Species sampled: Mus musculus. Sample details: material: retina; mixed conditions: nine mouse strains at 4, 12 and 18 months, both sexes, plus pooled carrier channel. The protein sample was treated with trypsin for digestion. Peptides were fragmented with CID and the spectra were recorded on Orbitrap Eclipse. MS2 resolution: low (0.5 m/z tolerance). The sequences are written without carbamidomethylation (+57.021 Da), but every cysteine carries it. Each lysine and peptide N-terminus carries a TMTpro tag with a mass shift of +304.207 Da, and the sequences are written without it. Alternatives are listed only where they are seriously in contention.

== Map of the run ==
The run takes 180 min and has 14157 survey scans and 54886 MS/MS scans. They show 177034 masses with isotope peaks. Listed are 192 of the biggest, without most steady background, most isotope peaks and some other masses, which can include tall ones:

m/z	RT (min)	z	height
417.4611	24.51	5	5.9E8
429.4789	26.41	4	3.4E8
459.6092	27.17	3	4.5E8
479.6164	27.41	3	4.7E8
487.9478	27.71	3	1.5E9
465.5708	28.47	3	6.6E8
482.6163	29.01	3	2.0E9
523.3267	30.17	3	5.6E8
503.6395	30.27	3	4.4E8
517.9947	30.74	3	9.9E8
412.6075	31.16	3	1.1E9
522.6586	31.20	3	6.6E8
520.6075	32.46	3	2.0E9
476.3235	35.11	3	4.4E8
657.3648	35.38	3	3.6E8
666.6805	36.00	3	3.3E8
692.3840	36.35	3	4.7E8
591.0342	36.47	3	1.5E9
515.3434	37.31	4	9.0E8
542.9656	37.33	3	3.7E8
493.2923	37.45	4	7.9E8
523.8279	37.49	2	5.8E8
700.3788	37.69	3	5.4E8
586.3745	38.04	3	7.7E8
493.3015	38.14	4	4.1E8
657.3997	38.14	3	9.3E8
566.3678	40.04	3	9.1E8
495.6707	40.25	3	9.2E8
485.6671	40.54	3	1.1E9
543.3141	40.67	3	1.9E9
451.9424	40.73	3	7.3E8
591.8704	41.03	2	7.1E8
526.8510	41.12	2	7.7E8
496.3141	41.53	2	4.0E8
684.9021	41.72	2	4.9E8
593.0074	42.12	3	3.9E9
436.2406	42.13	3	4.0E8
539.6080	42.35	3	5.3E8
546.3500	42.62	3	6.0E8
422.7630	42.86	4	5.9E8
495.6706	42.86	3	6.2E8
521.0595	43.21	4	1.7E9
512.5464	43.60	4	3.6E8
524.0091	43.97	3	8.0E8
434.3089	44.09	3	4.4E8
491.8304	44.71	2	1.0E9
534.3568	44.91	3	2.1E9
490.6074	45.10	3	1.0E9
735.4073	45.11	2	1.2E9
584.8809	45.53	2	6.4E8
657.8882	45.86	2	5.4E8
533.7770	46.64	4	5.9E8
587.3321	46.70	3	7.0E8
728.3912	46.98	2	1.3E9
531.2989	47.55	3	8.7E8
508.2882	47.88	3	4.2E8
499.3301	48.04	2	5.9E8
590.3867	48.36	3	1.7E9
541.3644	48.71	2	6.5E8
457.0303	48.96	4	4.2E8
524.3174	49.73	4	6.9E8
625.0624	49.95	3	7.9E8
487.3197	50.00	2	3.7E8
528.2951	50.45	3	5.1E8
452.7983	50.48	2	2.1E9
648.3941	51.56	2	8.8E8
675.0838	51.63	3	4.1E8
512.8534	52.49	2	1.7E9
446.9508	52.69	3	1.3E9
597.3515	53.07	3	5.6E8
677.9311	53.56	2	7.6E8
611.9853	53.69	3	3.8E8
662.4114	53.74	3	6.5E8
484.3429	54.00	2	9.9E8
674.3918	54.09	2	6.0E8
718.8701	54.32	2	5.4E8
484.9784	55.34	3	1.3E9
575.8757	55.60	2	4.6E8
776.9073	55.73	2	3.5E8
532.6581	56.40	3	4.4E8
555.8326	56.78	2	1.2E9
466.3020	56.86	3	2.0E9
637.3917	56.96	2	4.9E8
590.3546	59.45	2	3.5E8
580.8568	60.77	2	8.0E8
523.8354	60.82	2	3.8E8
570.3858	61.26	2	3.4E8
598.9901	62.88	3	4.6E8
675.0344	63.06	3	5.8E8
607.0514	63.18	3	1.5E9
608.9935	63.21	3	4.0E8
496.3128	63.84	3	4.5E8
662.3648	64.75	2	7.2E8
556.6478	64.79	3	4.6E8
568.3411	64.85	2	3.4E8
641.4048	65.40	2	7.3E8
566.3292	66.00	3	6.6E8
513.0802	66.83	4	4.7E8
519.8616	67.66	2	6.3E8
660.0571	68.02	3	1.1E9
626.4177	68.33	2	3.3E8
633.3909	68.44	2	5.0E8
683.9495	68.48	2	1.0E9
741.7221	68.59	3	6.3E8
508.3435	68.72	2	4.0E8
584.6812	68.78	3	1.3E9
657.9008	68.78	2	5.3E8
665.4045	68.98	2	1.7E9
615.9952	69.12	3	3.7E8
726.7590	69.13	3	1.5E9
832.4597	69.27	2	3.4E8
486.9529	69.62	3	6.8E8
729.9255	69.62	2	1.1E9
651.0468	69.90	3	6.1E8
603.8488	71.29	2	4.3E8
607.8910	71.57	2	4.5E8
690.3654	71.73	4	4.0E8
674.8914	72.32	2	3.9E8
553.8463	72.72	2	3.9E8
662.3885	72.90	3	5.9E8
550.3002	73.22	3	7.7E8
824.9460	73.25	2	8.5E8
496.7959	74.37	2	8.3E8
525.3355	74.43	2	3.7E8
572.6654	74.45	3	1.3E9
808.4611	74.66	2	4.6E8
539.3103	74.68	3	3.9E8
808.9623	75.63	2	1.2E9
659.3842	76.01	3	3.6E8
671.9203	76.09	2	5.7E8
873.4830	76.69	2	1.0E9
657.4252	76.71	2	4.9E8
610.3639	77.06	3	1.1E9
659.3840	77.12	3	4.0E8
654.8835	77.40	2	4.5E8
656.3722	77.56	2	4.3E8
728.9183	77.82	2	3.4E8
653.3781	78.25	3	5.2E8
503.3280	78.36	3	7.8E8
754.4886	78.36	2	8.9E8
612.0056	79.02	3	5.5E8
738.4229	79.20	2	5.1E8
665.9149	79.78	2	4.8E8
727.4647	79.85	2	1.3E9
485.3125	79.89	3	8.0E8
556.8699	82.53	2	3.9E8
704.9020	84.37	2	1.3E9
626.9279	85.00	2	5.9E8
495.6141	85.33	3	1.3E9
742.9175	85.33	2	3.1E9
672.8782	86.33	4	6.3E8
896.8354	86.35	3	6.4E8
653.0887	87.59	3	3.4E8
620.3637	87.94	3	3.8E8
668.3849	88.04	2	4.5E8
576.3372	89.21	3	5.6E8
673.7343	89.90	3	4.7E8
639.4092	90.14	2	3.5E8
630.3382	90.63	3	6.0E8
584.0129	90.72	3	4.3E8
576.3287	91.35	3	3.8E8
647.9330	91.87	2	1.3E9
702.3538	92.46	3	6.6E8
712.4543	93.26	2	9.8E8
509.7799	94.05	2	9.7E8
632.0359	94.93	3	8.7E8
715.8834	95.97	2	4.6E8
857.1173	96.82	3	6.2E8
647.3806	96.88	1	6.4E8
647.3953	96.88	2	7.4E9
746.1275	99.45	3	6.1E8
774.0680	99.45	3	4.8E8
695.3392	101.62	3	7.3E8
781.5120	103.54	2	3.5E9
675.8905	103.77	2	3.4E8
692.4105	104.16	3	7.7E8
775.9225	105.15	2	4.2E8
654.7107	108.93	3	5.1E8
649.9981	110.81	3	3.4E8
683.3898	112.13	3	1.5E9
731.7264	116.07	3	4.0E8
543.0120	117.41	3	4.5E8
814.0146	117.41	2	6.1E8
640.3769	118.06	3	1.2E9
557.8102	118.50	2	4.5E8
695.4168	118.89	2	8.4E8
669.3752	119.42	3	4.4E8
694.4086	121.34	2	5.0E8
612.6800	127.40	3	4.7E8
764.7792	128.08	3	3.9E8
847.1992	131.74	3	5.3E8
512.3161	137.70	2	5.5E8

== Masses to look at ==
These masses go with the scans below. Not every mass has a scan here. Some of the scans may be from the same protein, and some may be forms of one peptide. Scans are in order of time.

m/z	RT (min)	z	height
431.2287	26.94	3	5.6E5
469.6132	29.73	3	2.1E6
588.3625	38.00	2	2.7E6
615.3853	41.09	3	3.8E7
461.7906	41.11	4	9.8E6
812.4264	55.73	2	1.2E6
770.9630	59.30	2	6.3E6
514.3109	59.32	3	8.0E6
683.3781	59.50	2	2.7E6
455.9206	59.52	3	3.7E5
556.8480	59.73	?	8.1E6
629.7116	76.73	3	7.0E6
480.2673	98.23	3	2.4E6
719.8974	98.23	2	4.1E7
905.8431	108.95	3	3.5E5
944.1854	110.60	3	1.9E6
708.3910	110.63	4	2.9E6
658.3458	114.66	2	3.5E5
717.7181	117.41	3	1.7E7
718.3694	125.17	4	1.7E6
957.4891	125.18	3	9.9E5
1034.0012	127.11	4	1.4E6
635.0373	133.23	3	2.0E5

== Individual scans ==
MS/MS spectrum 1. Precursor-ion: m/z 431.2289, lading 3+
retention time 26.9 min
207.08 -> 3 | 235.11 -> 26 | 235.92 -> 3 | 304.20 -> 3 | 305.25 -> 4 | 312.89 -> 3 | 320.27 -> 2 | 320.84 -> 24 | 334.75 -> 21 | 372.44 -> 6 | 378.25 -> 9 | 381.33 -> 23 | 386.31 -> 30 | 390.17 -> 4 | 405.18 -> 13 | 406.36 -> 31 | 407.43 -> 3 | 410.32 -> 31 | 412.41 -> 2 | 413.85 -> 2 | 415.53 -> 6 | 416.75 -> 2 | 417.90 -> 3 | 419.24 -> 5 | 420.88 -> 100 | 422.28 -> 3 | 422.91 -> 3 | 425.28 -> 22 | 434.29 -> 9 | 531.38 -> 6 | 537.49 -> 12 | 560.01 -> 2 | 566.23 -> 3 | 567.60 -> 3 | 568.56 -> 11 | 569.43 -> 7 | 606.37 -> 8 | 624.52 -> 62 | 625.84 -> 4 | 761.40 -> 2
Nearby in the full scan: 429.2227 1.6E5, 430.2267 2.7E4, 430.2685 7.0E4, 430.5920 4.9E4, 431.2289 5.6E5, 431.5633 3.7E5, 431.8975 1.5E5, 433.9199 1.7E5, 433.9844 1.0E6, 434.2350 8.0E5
Likeliest peptide: EPHSFQSR (99%)
Peak annotations:
ion	m/z
y5^2	312.89
b3^2	334.75
b4^2	378.25
y6^2	381.33
y3	390.17
a1	406.36
y7-H2O^2	420.88
precursor-H2O^3	425.28
b1	434.29
b2	531.38
y4	537.49
y5-H2O	606.37
y5	624.52
y6	761.40

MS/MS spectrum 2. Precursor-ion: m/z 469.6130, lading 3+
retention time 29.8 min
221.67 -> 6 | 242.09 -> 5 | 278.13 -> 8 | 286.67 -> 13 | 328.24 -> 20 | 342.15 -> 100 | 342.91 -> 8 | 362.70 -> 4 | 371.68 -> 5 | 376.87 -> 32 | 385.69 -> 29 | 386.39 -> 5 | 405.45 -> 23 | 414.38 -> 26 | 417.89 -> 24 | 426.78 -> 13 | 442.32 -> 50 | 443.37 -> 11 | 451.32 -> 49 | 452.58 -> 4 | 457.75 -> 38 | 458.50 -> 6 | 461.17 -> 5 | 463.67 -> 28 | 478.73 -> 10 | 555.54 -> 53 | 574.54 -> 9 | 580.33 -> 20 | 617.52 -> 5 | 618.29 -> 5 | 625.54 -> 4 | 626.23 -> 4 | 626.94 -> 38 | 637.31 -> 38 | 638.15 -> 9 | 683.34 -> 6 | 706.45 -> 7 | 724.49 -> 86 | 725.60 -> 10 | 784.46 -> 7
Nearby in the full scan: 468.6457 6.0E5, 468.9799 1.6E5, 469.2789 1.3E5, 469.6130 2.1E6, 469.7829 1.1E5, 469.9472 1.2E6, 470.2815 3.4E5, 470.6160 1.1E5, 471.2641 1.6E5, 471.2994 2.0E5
Likeliest peptide: HLQSGEK (99%)
Peak annotations:
ion	m/z
b1^2	221.67
b2^2	278.13
b3^2	342.15
y4^2	362.70
b4-H2O^2	376.87
b4^2	385.69
b5-H2O^2	405.45
b5^2 or a1	414.38
y5-H2O^2	417.89
y5^2	426.78
b1	442.32
b1 iso1	443.37
y1	451.32
precursor-H2O^3	463.67
b6^2	478.73
b2	555.54
y2	580.33
y3	637.31
y3 iso1	638.15
b3	683.34
y4-H2O	706.45
y4	724.49
y4 iso1	725.60

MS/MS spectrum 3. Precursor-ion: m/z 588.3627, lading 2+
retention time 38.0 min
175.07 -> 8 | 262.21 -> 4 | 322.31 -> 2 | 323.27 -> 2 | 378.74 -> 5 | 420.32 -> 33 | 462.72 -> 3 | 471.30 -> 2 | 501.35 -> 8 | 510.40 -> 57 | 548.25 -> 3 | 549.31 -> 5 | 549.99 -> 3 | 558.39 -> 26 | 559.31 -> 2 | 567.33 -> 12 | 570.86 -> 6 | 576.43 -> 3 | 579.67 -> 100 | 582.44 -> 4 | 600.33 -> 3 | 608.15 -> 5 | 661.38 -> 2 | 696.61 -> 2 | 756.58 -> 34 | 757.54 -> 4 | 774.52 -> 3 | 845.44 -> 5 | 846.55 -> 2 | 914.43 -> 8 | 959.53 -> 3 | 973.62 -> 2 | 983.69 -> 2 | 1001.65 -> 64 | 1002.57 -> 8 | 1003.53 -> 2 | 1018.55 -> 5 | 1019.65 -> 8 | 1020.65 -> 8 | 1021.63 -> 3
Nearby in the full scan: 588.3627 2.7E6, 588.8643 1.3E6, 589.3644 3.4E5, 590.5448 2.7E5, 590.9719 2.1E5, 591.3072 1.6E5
Likeliest peptide: DIQLARR (95%)
Peak annotations:
ion	m/z
y1	175.07
y6^2	378.74
b1	420.32
b6^2	501.35
precursor-H2O^2	579.67
b3	661.38
y6	756.58
b4	774.52
b5	845.44
b5 iso1	846.55
a6	973.62
b6-H2O	983.69
b6	1001.65
b6 iso1	1002.57

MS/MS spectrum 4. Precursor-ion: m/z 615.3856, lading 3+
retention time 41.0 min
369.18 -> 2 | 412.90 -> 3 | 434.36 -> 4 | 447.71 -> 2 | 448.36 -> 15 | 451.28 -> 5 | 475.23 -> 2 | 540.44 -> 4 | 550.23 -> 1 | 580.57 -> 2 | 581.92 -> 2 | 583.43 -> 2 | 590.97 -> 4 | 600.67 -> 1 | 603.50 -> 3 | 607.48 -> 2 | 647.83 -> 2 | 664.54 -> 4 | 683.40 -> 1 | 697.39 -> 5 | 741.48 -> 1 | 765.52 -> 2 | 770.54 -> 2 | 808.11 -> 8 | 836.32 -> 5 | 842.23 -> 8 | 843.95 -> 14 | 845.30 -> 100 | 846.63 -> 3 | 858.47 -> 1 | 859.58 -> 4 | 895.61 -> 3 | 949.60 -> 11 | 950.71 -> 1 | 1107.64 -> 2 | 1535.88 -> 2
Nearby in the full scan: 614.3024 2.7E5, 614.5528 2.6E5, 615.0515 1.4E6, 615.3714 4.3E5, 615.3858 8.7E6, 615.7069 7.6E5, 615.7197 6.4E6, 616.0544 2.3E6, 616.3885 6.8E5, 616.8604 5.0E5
Likeliest peptide: KSAPSTGGVK (99%)
Peak annotations:
ion	m/z
b2^2	412.90
y1-NH3	434.36
b3^2	448.36
y1	451.28
b5^2	540.44
b6^2	590.97
y3	607.48
b8^2	647.83
y4	664.54
b9^2	697.39
y5	765.52
b3	895.61
y7	949.60
y7 iso1	950.71
y9	1107.64

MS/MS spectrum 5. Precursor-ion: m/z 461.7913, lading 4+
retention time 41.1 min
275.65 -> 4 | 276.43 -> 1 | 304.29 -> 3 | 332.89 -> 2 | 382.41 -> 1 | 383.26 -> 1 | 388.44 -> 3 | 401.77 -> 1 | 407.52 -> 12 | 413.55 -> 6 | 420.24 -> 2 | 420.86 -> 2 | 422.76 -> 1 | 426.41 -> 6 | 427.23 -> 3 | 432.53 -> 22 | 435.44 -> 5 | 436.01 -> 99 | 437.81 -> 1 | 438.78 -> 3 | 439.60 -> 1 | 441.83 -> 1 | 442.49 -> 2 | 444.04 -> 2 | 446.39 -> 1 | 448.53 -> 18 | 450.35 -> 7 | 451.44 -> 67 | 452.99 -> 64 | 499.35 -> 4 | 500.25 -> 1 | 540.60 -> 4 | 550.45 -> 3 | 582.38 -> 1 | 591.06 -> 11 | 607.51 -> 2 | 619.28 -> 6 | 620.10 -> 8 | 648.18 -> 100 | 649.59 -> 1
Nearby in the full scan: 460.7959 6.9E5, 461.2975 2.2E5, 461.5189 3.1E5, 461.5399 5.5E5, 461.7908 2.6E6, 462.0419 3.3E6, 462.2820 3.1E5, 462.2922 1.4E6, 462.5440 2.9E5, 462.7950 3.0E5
Same neutral mass as scan 4, at another charge and at about the same time. Shared peaks include that scan's b3^2, b5^2, b6^2, b8^2 and y1.
Likeliest peptide: KSAPSTGGVK (99%)
Peak annotations:
ion	m/z
y3^2	304.29
b3^2	448.53
y1	451.44
b5^2	540.60
y2	550.45
b6^2	591.06
b7^2	619.28
b8^2	648.18

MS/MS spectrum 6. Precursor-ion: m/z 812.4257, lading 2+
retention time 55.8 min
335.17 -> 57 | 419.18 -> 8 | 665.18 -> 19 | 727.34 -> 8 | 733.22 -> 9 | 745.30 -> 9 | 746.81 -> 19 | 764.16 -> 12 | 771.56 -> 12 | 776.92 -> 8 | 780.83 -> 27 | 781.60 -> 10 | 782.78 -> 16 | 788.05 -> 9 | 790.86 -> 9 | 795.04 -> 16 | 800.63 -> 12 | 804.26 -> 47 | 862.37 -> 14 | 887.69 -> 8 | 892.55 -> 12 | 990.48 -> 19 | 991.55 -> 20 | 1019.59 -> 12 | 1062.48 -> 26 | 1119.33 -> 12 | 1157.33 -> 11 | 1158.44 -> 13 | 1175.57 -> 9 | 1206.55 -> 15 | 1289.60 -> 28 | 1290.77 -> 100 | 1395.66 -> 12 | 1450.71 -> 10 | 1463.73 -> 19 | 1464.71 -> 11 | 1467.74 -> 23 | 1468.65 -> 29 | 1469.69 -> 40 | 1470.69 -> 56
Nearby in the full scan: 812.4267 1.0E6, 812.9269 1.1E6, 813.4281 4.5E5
Likeliest peptide: NSGTVGAVALDCR (90%)
Peak annotations:
ion	m/z
y2	335.17
b1	419.18
y6	733.22
b5-H2O	745.30
y7	804.26
b8	990.48
b11	1289.60

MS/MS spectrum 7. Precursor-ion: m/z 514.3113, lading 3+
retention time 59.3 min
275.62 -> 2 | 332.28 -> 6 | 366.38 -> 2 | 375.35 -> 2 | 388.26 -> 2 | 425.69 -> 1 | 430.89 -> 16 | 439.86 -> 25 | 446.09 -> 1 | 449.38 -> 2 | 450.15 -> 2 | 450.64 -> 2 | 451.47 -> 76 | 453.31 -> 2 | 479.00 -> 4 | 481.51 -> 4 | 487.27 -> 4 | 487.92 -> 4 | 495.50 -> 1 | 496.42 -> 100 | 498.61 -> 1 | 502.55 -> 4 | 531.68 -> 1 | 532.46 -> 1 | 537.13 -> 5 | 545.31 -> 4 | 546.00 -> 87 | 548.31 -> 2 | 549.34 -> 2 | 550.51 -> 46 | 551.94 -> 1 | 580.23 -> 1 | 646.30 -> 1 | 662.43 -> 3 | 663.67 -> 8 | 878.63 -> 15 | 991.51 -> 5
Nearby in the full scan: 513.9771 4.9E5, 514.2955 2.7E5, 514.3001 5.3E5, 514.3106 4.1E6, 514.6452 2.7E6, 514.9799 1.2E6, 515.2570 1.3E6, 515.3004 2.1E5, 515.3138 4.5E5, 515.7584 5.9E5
Likeliest peptide: SGVNSELVK (99%)
Peak annotations:
ion	m/z
b5^2	375.35
b6-H2O^2	430.89
b6^2	439.86
y1	451.47
b7-H2O^2	487.27
b7^2	496.42
b8-H2O^2	537.13
b8^2	546.00
y2	550.51
b4	662.43
y3	663.67
b6	878.63
b7	991.51

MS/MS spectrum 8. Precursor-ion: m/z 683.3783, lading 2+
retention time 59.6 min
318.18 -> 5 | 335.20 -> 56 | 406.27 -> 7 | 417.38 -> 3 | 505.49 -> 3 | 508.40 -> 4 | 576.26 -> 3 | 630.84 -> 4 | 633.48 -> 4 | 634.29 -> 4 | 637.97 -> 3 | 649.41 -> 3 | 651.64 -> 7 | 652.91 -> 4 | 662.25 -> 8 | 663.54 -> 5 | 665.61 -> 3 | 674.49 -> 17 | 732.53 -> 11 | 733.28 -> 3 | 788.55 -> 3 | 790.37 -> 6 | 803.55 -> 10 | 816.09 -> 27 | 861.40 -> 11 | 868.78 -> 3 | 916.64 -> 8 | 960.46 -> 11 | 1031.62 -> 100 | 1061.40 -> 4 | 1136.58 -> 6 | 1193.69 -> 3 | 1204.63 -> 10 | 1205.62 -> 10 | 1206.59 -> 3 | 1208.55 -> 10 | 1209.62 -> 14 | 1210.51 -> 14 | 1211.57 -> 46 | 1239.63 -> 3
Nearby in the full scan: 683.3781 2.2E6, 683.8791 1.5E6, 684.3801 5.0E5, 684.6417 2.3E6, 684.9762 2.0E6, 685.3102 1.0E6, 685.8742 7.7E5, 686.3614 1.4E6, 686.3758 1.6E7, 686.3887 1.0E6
Against scan 6, the neutral mass is about 258.09 Da lighter. Shared peaks include that scan's y2 and y6. Shifted by that mass: that scan's b8 to 732.53 (b5 here), b11 to 1031.62 (b8 here).
Likeliest peptide: TVGAVALDCR (98%)
Peak annotations:
ion	m/z
y2-NH3	318.18
y2	335.20
b1	406.27
b2	505.49
b4	633.48
precursor-H2O^2	674.49
b5	732.53
y6	733.28
b6	803.55
y8	861.40
b7	916.64
y9	960.46
b8	1031.62

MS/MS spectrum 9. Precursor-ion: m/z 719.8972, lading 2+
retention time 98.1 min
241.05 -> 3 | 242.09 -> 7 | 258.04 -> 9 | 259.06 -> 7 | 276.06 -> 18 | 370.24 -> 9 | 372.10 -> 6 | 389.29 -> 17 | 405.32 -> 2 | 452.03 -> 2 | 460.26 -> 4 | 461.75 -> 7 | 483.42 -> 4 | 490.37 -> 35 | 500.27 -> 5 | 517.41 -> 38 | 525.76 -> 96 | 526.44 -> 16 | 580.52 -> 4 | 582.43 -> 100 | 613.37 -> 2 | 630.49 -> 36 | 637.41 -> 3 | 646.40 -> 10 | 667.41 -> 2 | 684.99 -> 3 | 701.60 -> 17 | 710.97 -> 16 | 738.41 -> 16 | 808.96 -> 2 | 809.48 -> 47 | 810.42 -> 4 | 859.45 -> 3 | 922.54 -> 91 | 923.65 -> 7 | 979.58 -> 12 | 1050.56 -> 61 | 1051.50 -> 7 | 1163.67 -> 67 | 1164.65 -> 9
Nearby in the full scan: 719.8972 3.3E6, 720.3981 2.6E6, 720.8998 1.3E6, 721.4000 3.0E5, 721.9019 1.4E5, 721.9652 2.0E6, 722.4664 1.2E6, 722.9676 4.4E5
Likeliest peptide: FQSAAIGALQE (99%)
Peak annotations:
ion	m/z
y2-H2O	258.04
y2	276.06
y3-NH3	372.10
y3	389.29
y4	460.26
y5-NH3	500.27
y5	517.41
b2	580.52
y6-NH3	613.37
y6	630.49
b3	667.41
precursor-H2O^2	710.97
b4	738.41
b5	809.48
b5 iso1	810.42
y9	859.45
b6	922.54
b6 iso1	923.65
b7	979.58
b8	1050.56
b8 iso1	1051.50
b9	1163.67
b9 iso1	1164.65

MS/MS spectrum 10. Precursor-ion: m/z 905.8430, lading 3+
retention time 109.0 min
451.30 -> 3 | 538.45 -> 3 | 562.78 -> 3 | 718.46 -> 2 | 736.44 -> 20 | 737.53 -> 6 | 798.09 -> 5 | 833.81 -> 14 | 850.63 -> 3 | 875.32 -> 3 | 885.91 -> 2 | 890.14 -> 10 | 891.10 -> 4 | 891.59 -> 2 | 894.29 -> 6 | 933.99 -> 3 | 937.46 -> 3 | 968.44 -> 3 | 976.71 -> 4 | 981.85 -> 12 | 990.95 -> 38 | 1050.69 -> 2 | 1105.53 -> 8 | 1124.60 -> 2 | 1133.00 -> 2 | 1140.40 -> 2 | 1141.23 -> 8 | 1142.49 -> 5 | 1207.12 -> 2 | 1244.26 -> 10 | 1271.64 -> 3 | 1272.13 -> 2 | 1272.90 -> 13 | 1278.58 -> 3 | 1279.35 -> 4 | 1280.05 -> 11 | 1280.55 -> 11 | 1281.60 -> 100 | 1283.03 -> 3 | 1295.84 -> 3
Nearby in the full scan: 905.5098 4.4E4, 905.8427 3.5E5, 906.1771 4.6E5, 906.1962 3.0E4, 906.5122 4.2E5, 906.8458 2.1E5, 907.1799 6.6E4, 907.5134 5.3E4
Likeliest peptide: MAAFNERPIIFALSNPTSK (99%)
Peak annotations:
ion	m/z
y1	451.30
y2	538.45
b7^2	562.78
y4-H2O	718.46
y4	736.44
y4 iso1	737.53
b11^2	798.09
b12^2	833.81
y5	850.63
b13^2	890.14
y6	937.46
b6	968.44
b15-H2O^2	981.85
b15^2	990.95
y7	1050.69
b7	1124.60

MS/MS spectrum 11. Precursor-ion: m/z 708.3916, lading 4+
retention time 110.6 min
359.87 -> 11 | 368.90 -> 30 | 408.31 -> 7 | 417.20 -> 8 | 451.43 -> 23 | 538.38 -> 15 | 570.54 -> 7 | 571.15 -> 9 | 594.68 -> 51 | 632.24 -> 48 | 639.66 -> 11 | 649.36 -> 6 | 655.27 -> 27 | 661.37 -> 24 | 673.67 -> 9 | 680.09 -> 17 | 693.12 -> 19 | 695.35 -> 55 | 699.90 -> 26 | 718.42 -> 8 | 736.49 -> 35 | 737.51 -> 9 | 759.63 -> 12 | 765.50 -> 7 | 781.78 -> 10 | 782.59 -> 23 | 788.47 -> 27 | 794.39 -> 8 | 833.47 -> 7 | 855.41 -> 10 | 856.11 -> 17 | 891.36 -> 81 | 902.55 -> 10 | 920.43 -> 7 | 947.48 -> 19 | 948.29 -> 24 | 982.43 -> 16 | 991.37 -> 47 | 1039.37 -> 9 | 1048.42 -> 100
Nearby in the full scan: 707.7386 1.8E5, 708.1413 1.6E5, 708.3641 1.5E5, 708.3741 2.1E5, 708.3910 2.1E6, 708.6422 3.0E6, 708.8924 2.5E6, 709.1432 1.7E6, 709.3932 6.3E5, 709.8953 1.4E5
Relative to scan 10, the neutral mass is about 115.03 Da heavier. Shared peaks include that scan's y1, y2 and y4. Moved by the same mass, divided by the ion's charge: scan 10's b11^2 to 855.41 (b12^2 here), b12^2 to 891.36 (b13^2 here), b13^2 to 947.48 (b14^2 here), b15^2 to 1048.42 (b16^2 here).
Likeliest peptide: DMAAFNERPIIFALSNPTSK (99%)
Peak annotations:
ion	m/z
y4^2	368.90
y1	451.43
y2	538.38
y3	639.66
y4-H2O	718.42
y4	736.49
y4 iso1	737.51
b11^2	781.78
y5-NH3	833.47
b12^2	855.41
b13^2	891.36
y6-NH3	920.43
b14^2	947.48
b15^2	991.37
b16-H2O^2	1039.37
b16^2	1048.42

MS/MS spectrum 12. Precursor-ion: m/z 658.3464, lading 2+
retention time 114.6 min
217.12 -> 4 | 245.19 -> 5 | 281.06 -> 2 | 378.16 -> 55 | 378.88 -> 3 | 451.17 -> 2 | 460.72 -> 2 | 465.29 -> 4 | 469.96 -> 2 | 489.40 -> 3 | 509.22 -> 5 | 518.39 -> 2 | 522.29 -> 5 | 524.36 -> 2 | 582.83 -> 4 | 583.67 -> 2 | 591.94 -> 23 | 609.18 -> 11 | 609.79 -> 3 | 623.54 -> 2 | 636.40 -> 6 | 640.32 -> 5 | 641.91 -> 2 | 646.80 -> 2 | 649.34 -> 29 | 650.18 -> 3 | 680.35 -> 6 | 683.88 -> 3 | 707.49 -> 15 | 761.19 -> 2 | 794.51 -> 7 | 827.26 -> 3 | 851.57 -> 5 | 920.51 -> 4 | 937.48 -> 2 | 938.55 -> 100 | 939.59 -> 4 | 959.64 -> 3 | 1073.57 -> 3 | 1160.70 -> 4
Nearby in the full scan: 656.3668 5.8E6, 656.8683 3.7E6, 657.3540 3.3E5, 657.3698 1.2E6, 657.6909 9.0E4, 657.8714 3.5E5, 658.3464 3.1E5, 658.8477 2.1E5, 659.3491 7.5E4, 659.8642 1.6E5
Likeliest peptide: AIFASGSPFD (99%)
Peak annotations:
ion	m/z
y2	281.06
y3	378.16
y4	465.29
b2	489.40
y5	522.29
y6	609.18
b3	636.40
precursor-H2O^2	649.34
y7	680.35
b4	707.49
b5	794.51
y8	827.26
b6	851.57
b7-H2O	920.51
b7	938.55
b7 iso1	939.59

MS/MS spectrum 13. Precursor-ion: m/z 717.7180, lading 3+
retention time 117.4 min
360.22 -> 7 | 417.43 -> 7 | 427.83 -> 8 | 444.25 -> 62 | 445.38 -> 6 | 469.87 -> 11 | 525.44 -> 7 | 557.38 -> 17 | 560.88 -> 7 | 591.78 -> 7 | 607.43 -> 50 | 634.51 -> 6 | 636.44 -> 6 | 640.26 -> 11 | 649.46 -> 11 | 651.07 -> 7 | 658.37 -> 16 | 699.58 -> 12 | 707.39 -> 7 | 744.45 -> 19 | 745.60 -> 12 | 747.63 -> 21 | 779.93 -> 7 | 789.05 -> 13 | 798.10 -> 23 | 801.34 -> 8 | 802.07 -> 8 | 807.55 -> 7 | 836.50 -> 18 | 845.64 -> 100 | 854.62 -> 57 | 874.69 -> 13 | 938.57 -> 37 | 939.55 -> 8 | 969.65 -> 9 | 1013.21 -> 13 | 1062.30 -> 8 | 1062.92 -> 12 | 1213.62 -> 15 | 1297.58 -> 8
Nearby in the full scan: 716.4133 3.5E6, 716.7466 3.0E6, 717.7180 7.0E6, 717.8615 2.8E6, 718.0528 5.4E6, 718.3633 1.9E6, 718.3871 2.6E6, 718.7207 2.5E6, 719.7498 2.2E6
Compared with scan 12, this peptide measures about 835.45 Da heavier. The peaks in common include scan 12's b3, b4 and b7. Shifted by that mass: scan 12's y3 to 1213.62 (y11 here).
Likeliest peptide: AIFASGSPFDPVTLPDGR (99%)
Peak annotations:
ion	m/z
y8^2	427.83
y4	444.25
y4 iso1	445.38
b7^2	469.87
y5	557.38
b9^2	591.78
y11^2	607.43
b3	636.44
b10^2	649.46
y12^2	651.07
y6	658.37
b4	707.39
b12^2	747.63
b13-H2O^2	789.05
b13^2	798.10
y8-H2O	836.50
b14-H2O^2	845.64
b14^2 or y8	854.62
b7	938.57
b7 iso1	939.55
y9	969.65
y11	1213.62
b10	1297.58

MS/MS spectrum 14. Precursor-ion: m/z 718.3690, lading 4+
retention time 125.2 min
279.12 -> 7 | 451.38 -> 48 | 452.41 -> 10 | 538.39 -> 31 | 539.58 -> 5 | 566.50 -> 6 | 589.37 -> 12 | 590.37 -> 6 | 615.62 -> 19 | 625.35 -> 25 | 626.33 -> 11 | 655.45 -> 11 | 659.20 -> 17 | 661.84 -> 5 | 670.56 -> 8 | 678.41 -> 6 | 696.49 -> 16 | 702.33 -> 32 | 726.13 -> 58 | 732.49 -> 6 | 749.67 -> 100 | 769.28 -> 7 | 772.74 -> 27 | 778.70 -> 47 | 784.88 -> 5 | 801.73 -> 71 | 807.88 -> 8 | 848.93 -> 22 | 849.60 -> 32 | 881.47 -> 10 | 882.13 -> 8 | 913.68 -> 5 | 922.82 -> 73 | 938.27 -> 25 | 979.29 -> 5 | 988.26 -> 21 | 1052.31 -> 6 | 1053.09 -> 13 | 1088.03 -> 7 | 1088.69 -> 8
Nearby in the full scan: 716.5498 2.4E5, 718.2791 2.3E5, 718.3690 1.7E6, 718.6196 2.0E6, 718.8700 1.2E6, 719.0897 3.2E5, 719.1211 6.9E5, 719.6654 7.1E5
Likeliest peptide: VRGPEYDAFLDEFMEAASSK (99%)
Peak annotations:
ion	m/z
y1	451.38
y1 iso1	452.41
y2	538.39
y2 iso1	539.58
a3	589.37
y3	625.35
y3 iso1	626.33
b9^2	670.56
y4-H2O	678.41
y4	696.49
b12^2	848.93
b13-H2O^2	913.68
b13^2	922.82
b14^2	988.26
b16^2	1088.03

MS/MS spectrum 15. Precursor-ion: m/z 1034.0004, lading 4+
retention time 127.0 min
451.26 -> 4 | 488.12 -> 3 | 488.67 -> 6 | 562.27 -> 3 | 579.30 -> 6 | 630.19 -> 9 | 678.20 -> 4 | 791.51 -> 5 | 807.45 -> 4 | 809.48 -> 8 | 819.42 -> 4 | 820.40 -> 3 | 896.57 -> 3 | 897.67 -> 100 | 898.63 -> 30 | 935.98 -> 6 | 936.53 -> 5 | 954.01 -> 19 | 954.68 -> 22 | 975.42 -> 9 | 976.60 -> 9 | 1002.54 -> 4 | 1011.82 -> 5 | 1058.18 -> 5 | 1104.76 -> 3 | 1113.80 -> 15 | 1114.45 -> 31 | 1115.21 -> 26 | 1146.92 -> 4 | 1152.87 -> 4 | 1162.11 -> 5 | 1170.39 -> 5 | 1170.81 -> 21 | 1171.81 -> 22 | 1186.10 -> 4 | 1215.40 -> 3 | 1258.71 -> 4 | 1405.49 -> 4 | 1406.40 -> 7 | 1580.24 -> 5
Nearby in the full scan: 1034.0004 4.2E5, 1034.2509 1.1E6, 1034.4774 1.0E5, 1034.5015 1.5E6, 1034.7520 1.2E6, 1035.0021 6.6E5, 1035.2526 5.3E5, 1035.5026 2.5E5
Likeliest peptide: EEFVSSQMYSTNYDQILPDCYPWPAEVQK (90%)
Peak annotations:
ion	m/z
y1	451.26
y2-NH3	562.27
y2	579.30
y8^2	630.19
y3	678.20
y4	807.45
b4	809.48
b5	896.57
y12^2	897.67
y13^2	954.01
y6	975.42
b16^2	1114.45
b17^2	1170.81
y8	1258.71
b9	1405.49

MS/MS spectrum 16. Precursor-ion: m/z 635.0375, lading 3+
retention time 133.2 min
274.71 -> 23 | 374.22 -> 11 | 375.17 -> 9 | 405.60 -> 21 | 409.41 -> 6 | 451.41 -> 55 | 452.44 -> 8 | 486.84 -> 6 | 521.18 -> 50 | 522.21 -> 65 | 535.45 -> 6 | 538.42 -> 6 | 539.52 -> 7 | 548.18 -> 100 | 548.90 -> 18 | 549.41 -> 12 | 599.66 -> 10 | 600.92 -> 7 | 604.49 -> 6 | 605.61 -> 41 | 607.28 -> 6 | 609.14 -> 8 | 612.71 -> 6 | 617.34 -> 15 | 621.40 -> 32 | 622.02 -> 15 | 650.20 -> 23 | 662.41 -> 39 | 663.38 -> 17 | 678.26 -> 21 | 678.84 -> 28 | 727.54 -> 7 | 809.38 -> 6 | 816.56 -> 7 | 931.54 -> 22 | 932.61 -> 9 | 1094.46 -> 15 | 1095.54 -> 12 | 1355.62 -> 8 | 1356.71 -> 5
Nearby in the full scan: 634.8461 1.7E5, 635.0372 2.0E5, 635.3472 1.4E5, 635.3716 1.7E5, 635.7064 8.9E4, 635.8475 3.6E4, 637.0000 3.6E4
Likeliest peptide: IWVLDYFGGPK (99%)
Peak annotations:
ion	m/z
y2^2	274.71
y5^2	405.60
y1	451.41
y1 iso1	452.44
y6^2	486.84
y7-H2O^2	535.45
y2 or b6^2	548.18
y8^2	600.92
b2	604.49
y3	605.61
b7^2	621.40
b8^2 or y9^2	650.20
y4	662.41
y4 iso1	663.38
b9^2	678.84
y5	809.38
b4	816.56
b5	931.54
b5 iso1	932.61
b6	1094.46
b6 iso1	1095.54
b9	1355.62
b9 iso1	1356.71

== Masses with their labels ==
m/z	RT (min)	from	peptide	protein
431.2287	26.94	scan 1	EPHSFQSR	Myg1
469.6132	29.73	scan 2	HLQSGEK	Ccar2
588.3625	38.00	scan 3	DIQLARR	H3-3a (or a close relative)
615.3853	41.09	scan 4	KSAPSTGGVK	H3-3a (or a close relative)
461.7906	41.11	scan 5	KSAPSTGGVK	H3-3a (or a close relative)
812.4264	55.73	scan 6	NSGTVGAVALDCR	Asrgl1
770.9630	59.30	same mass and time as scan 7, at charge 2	SGVNSELVK	Dek
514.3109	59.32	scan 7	SGVNSELVK	Dek
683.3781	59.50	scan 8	TVGAVALDCR	Asrgl1
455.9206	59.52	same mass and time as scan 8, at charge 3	TVGAVALDCR	Asrgl1
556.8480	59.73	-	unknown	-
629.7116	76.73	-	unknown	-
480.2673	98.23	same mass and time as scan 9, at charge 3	FQSAAIGALQE	H3-3a (or a close relative)
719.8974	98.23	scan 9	FQSAAIGALQE	H3-3a (or a close relative)
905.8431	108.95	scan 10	MAAFNERPIIFALSNPTSK	Me1
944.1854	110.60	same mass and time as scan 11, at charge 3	DMAAFNERPIIFALSNPTSK	Me1
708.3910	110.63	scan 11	DMAAFNERPIIFALSNPTSK	Me1
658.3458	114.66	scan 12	AIFASGSPFD	Me1
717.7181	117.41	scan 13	AIFASGSPFDPVTLPDGR	Me1
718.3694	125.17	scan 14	VRGPEYDAFLDEFMEAASSK	Me1
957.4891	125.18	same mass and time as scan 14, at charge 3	VRGPEYDAFLDEFMEAASSK	Me1
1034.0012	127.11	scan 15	EEFVSSQMYSTNYDQILPDCYPWPAEVQK	Me1
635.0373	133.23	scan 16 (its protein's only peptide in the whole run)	IWVLDYFGGPK	Creg1 (rests on one peptide)

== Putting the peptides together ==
- Scans 3, 4, 5 and 9: 3 peptides of Histone H3.3 (H3-3a, P84244). These scans cover residues 28-37, 85-95 and 124-130 of its 136 residues. Each could also come from a close relative.
- Scans 6 and 8: 2 peptides of Isoaspartyl peptidase/L-asparaginase (Asrgl1, Q8C0M9). These scans cover residues 182-194 of its 326 residues.
- Scans 10, 11, 12, 13, 14 and 15: 6 peptides of NADP-dependent malic enzyme (Me1, P06801). These scans cover residues 216-235, 393-412, 428-445 and 537-565 of its 572 residues.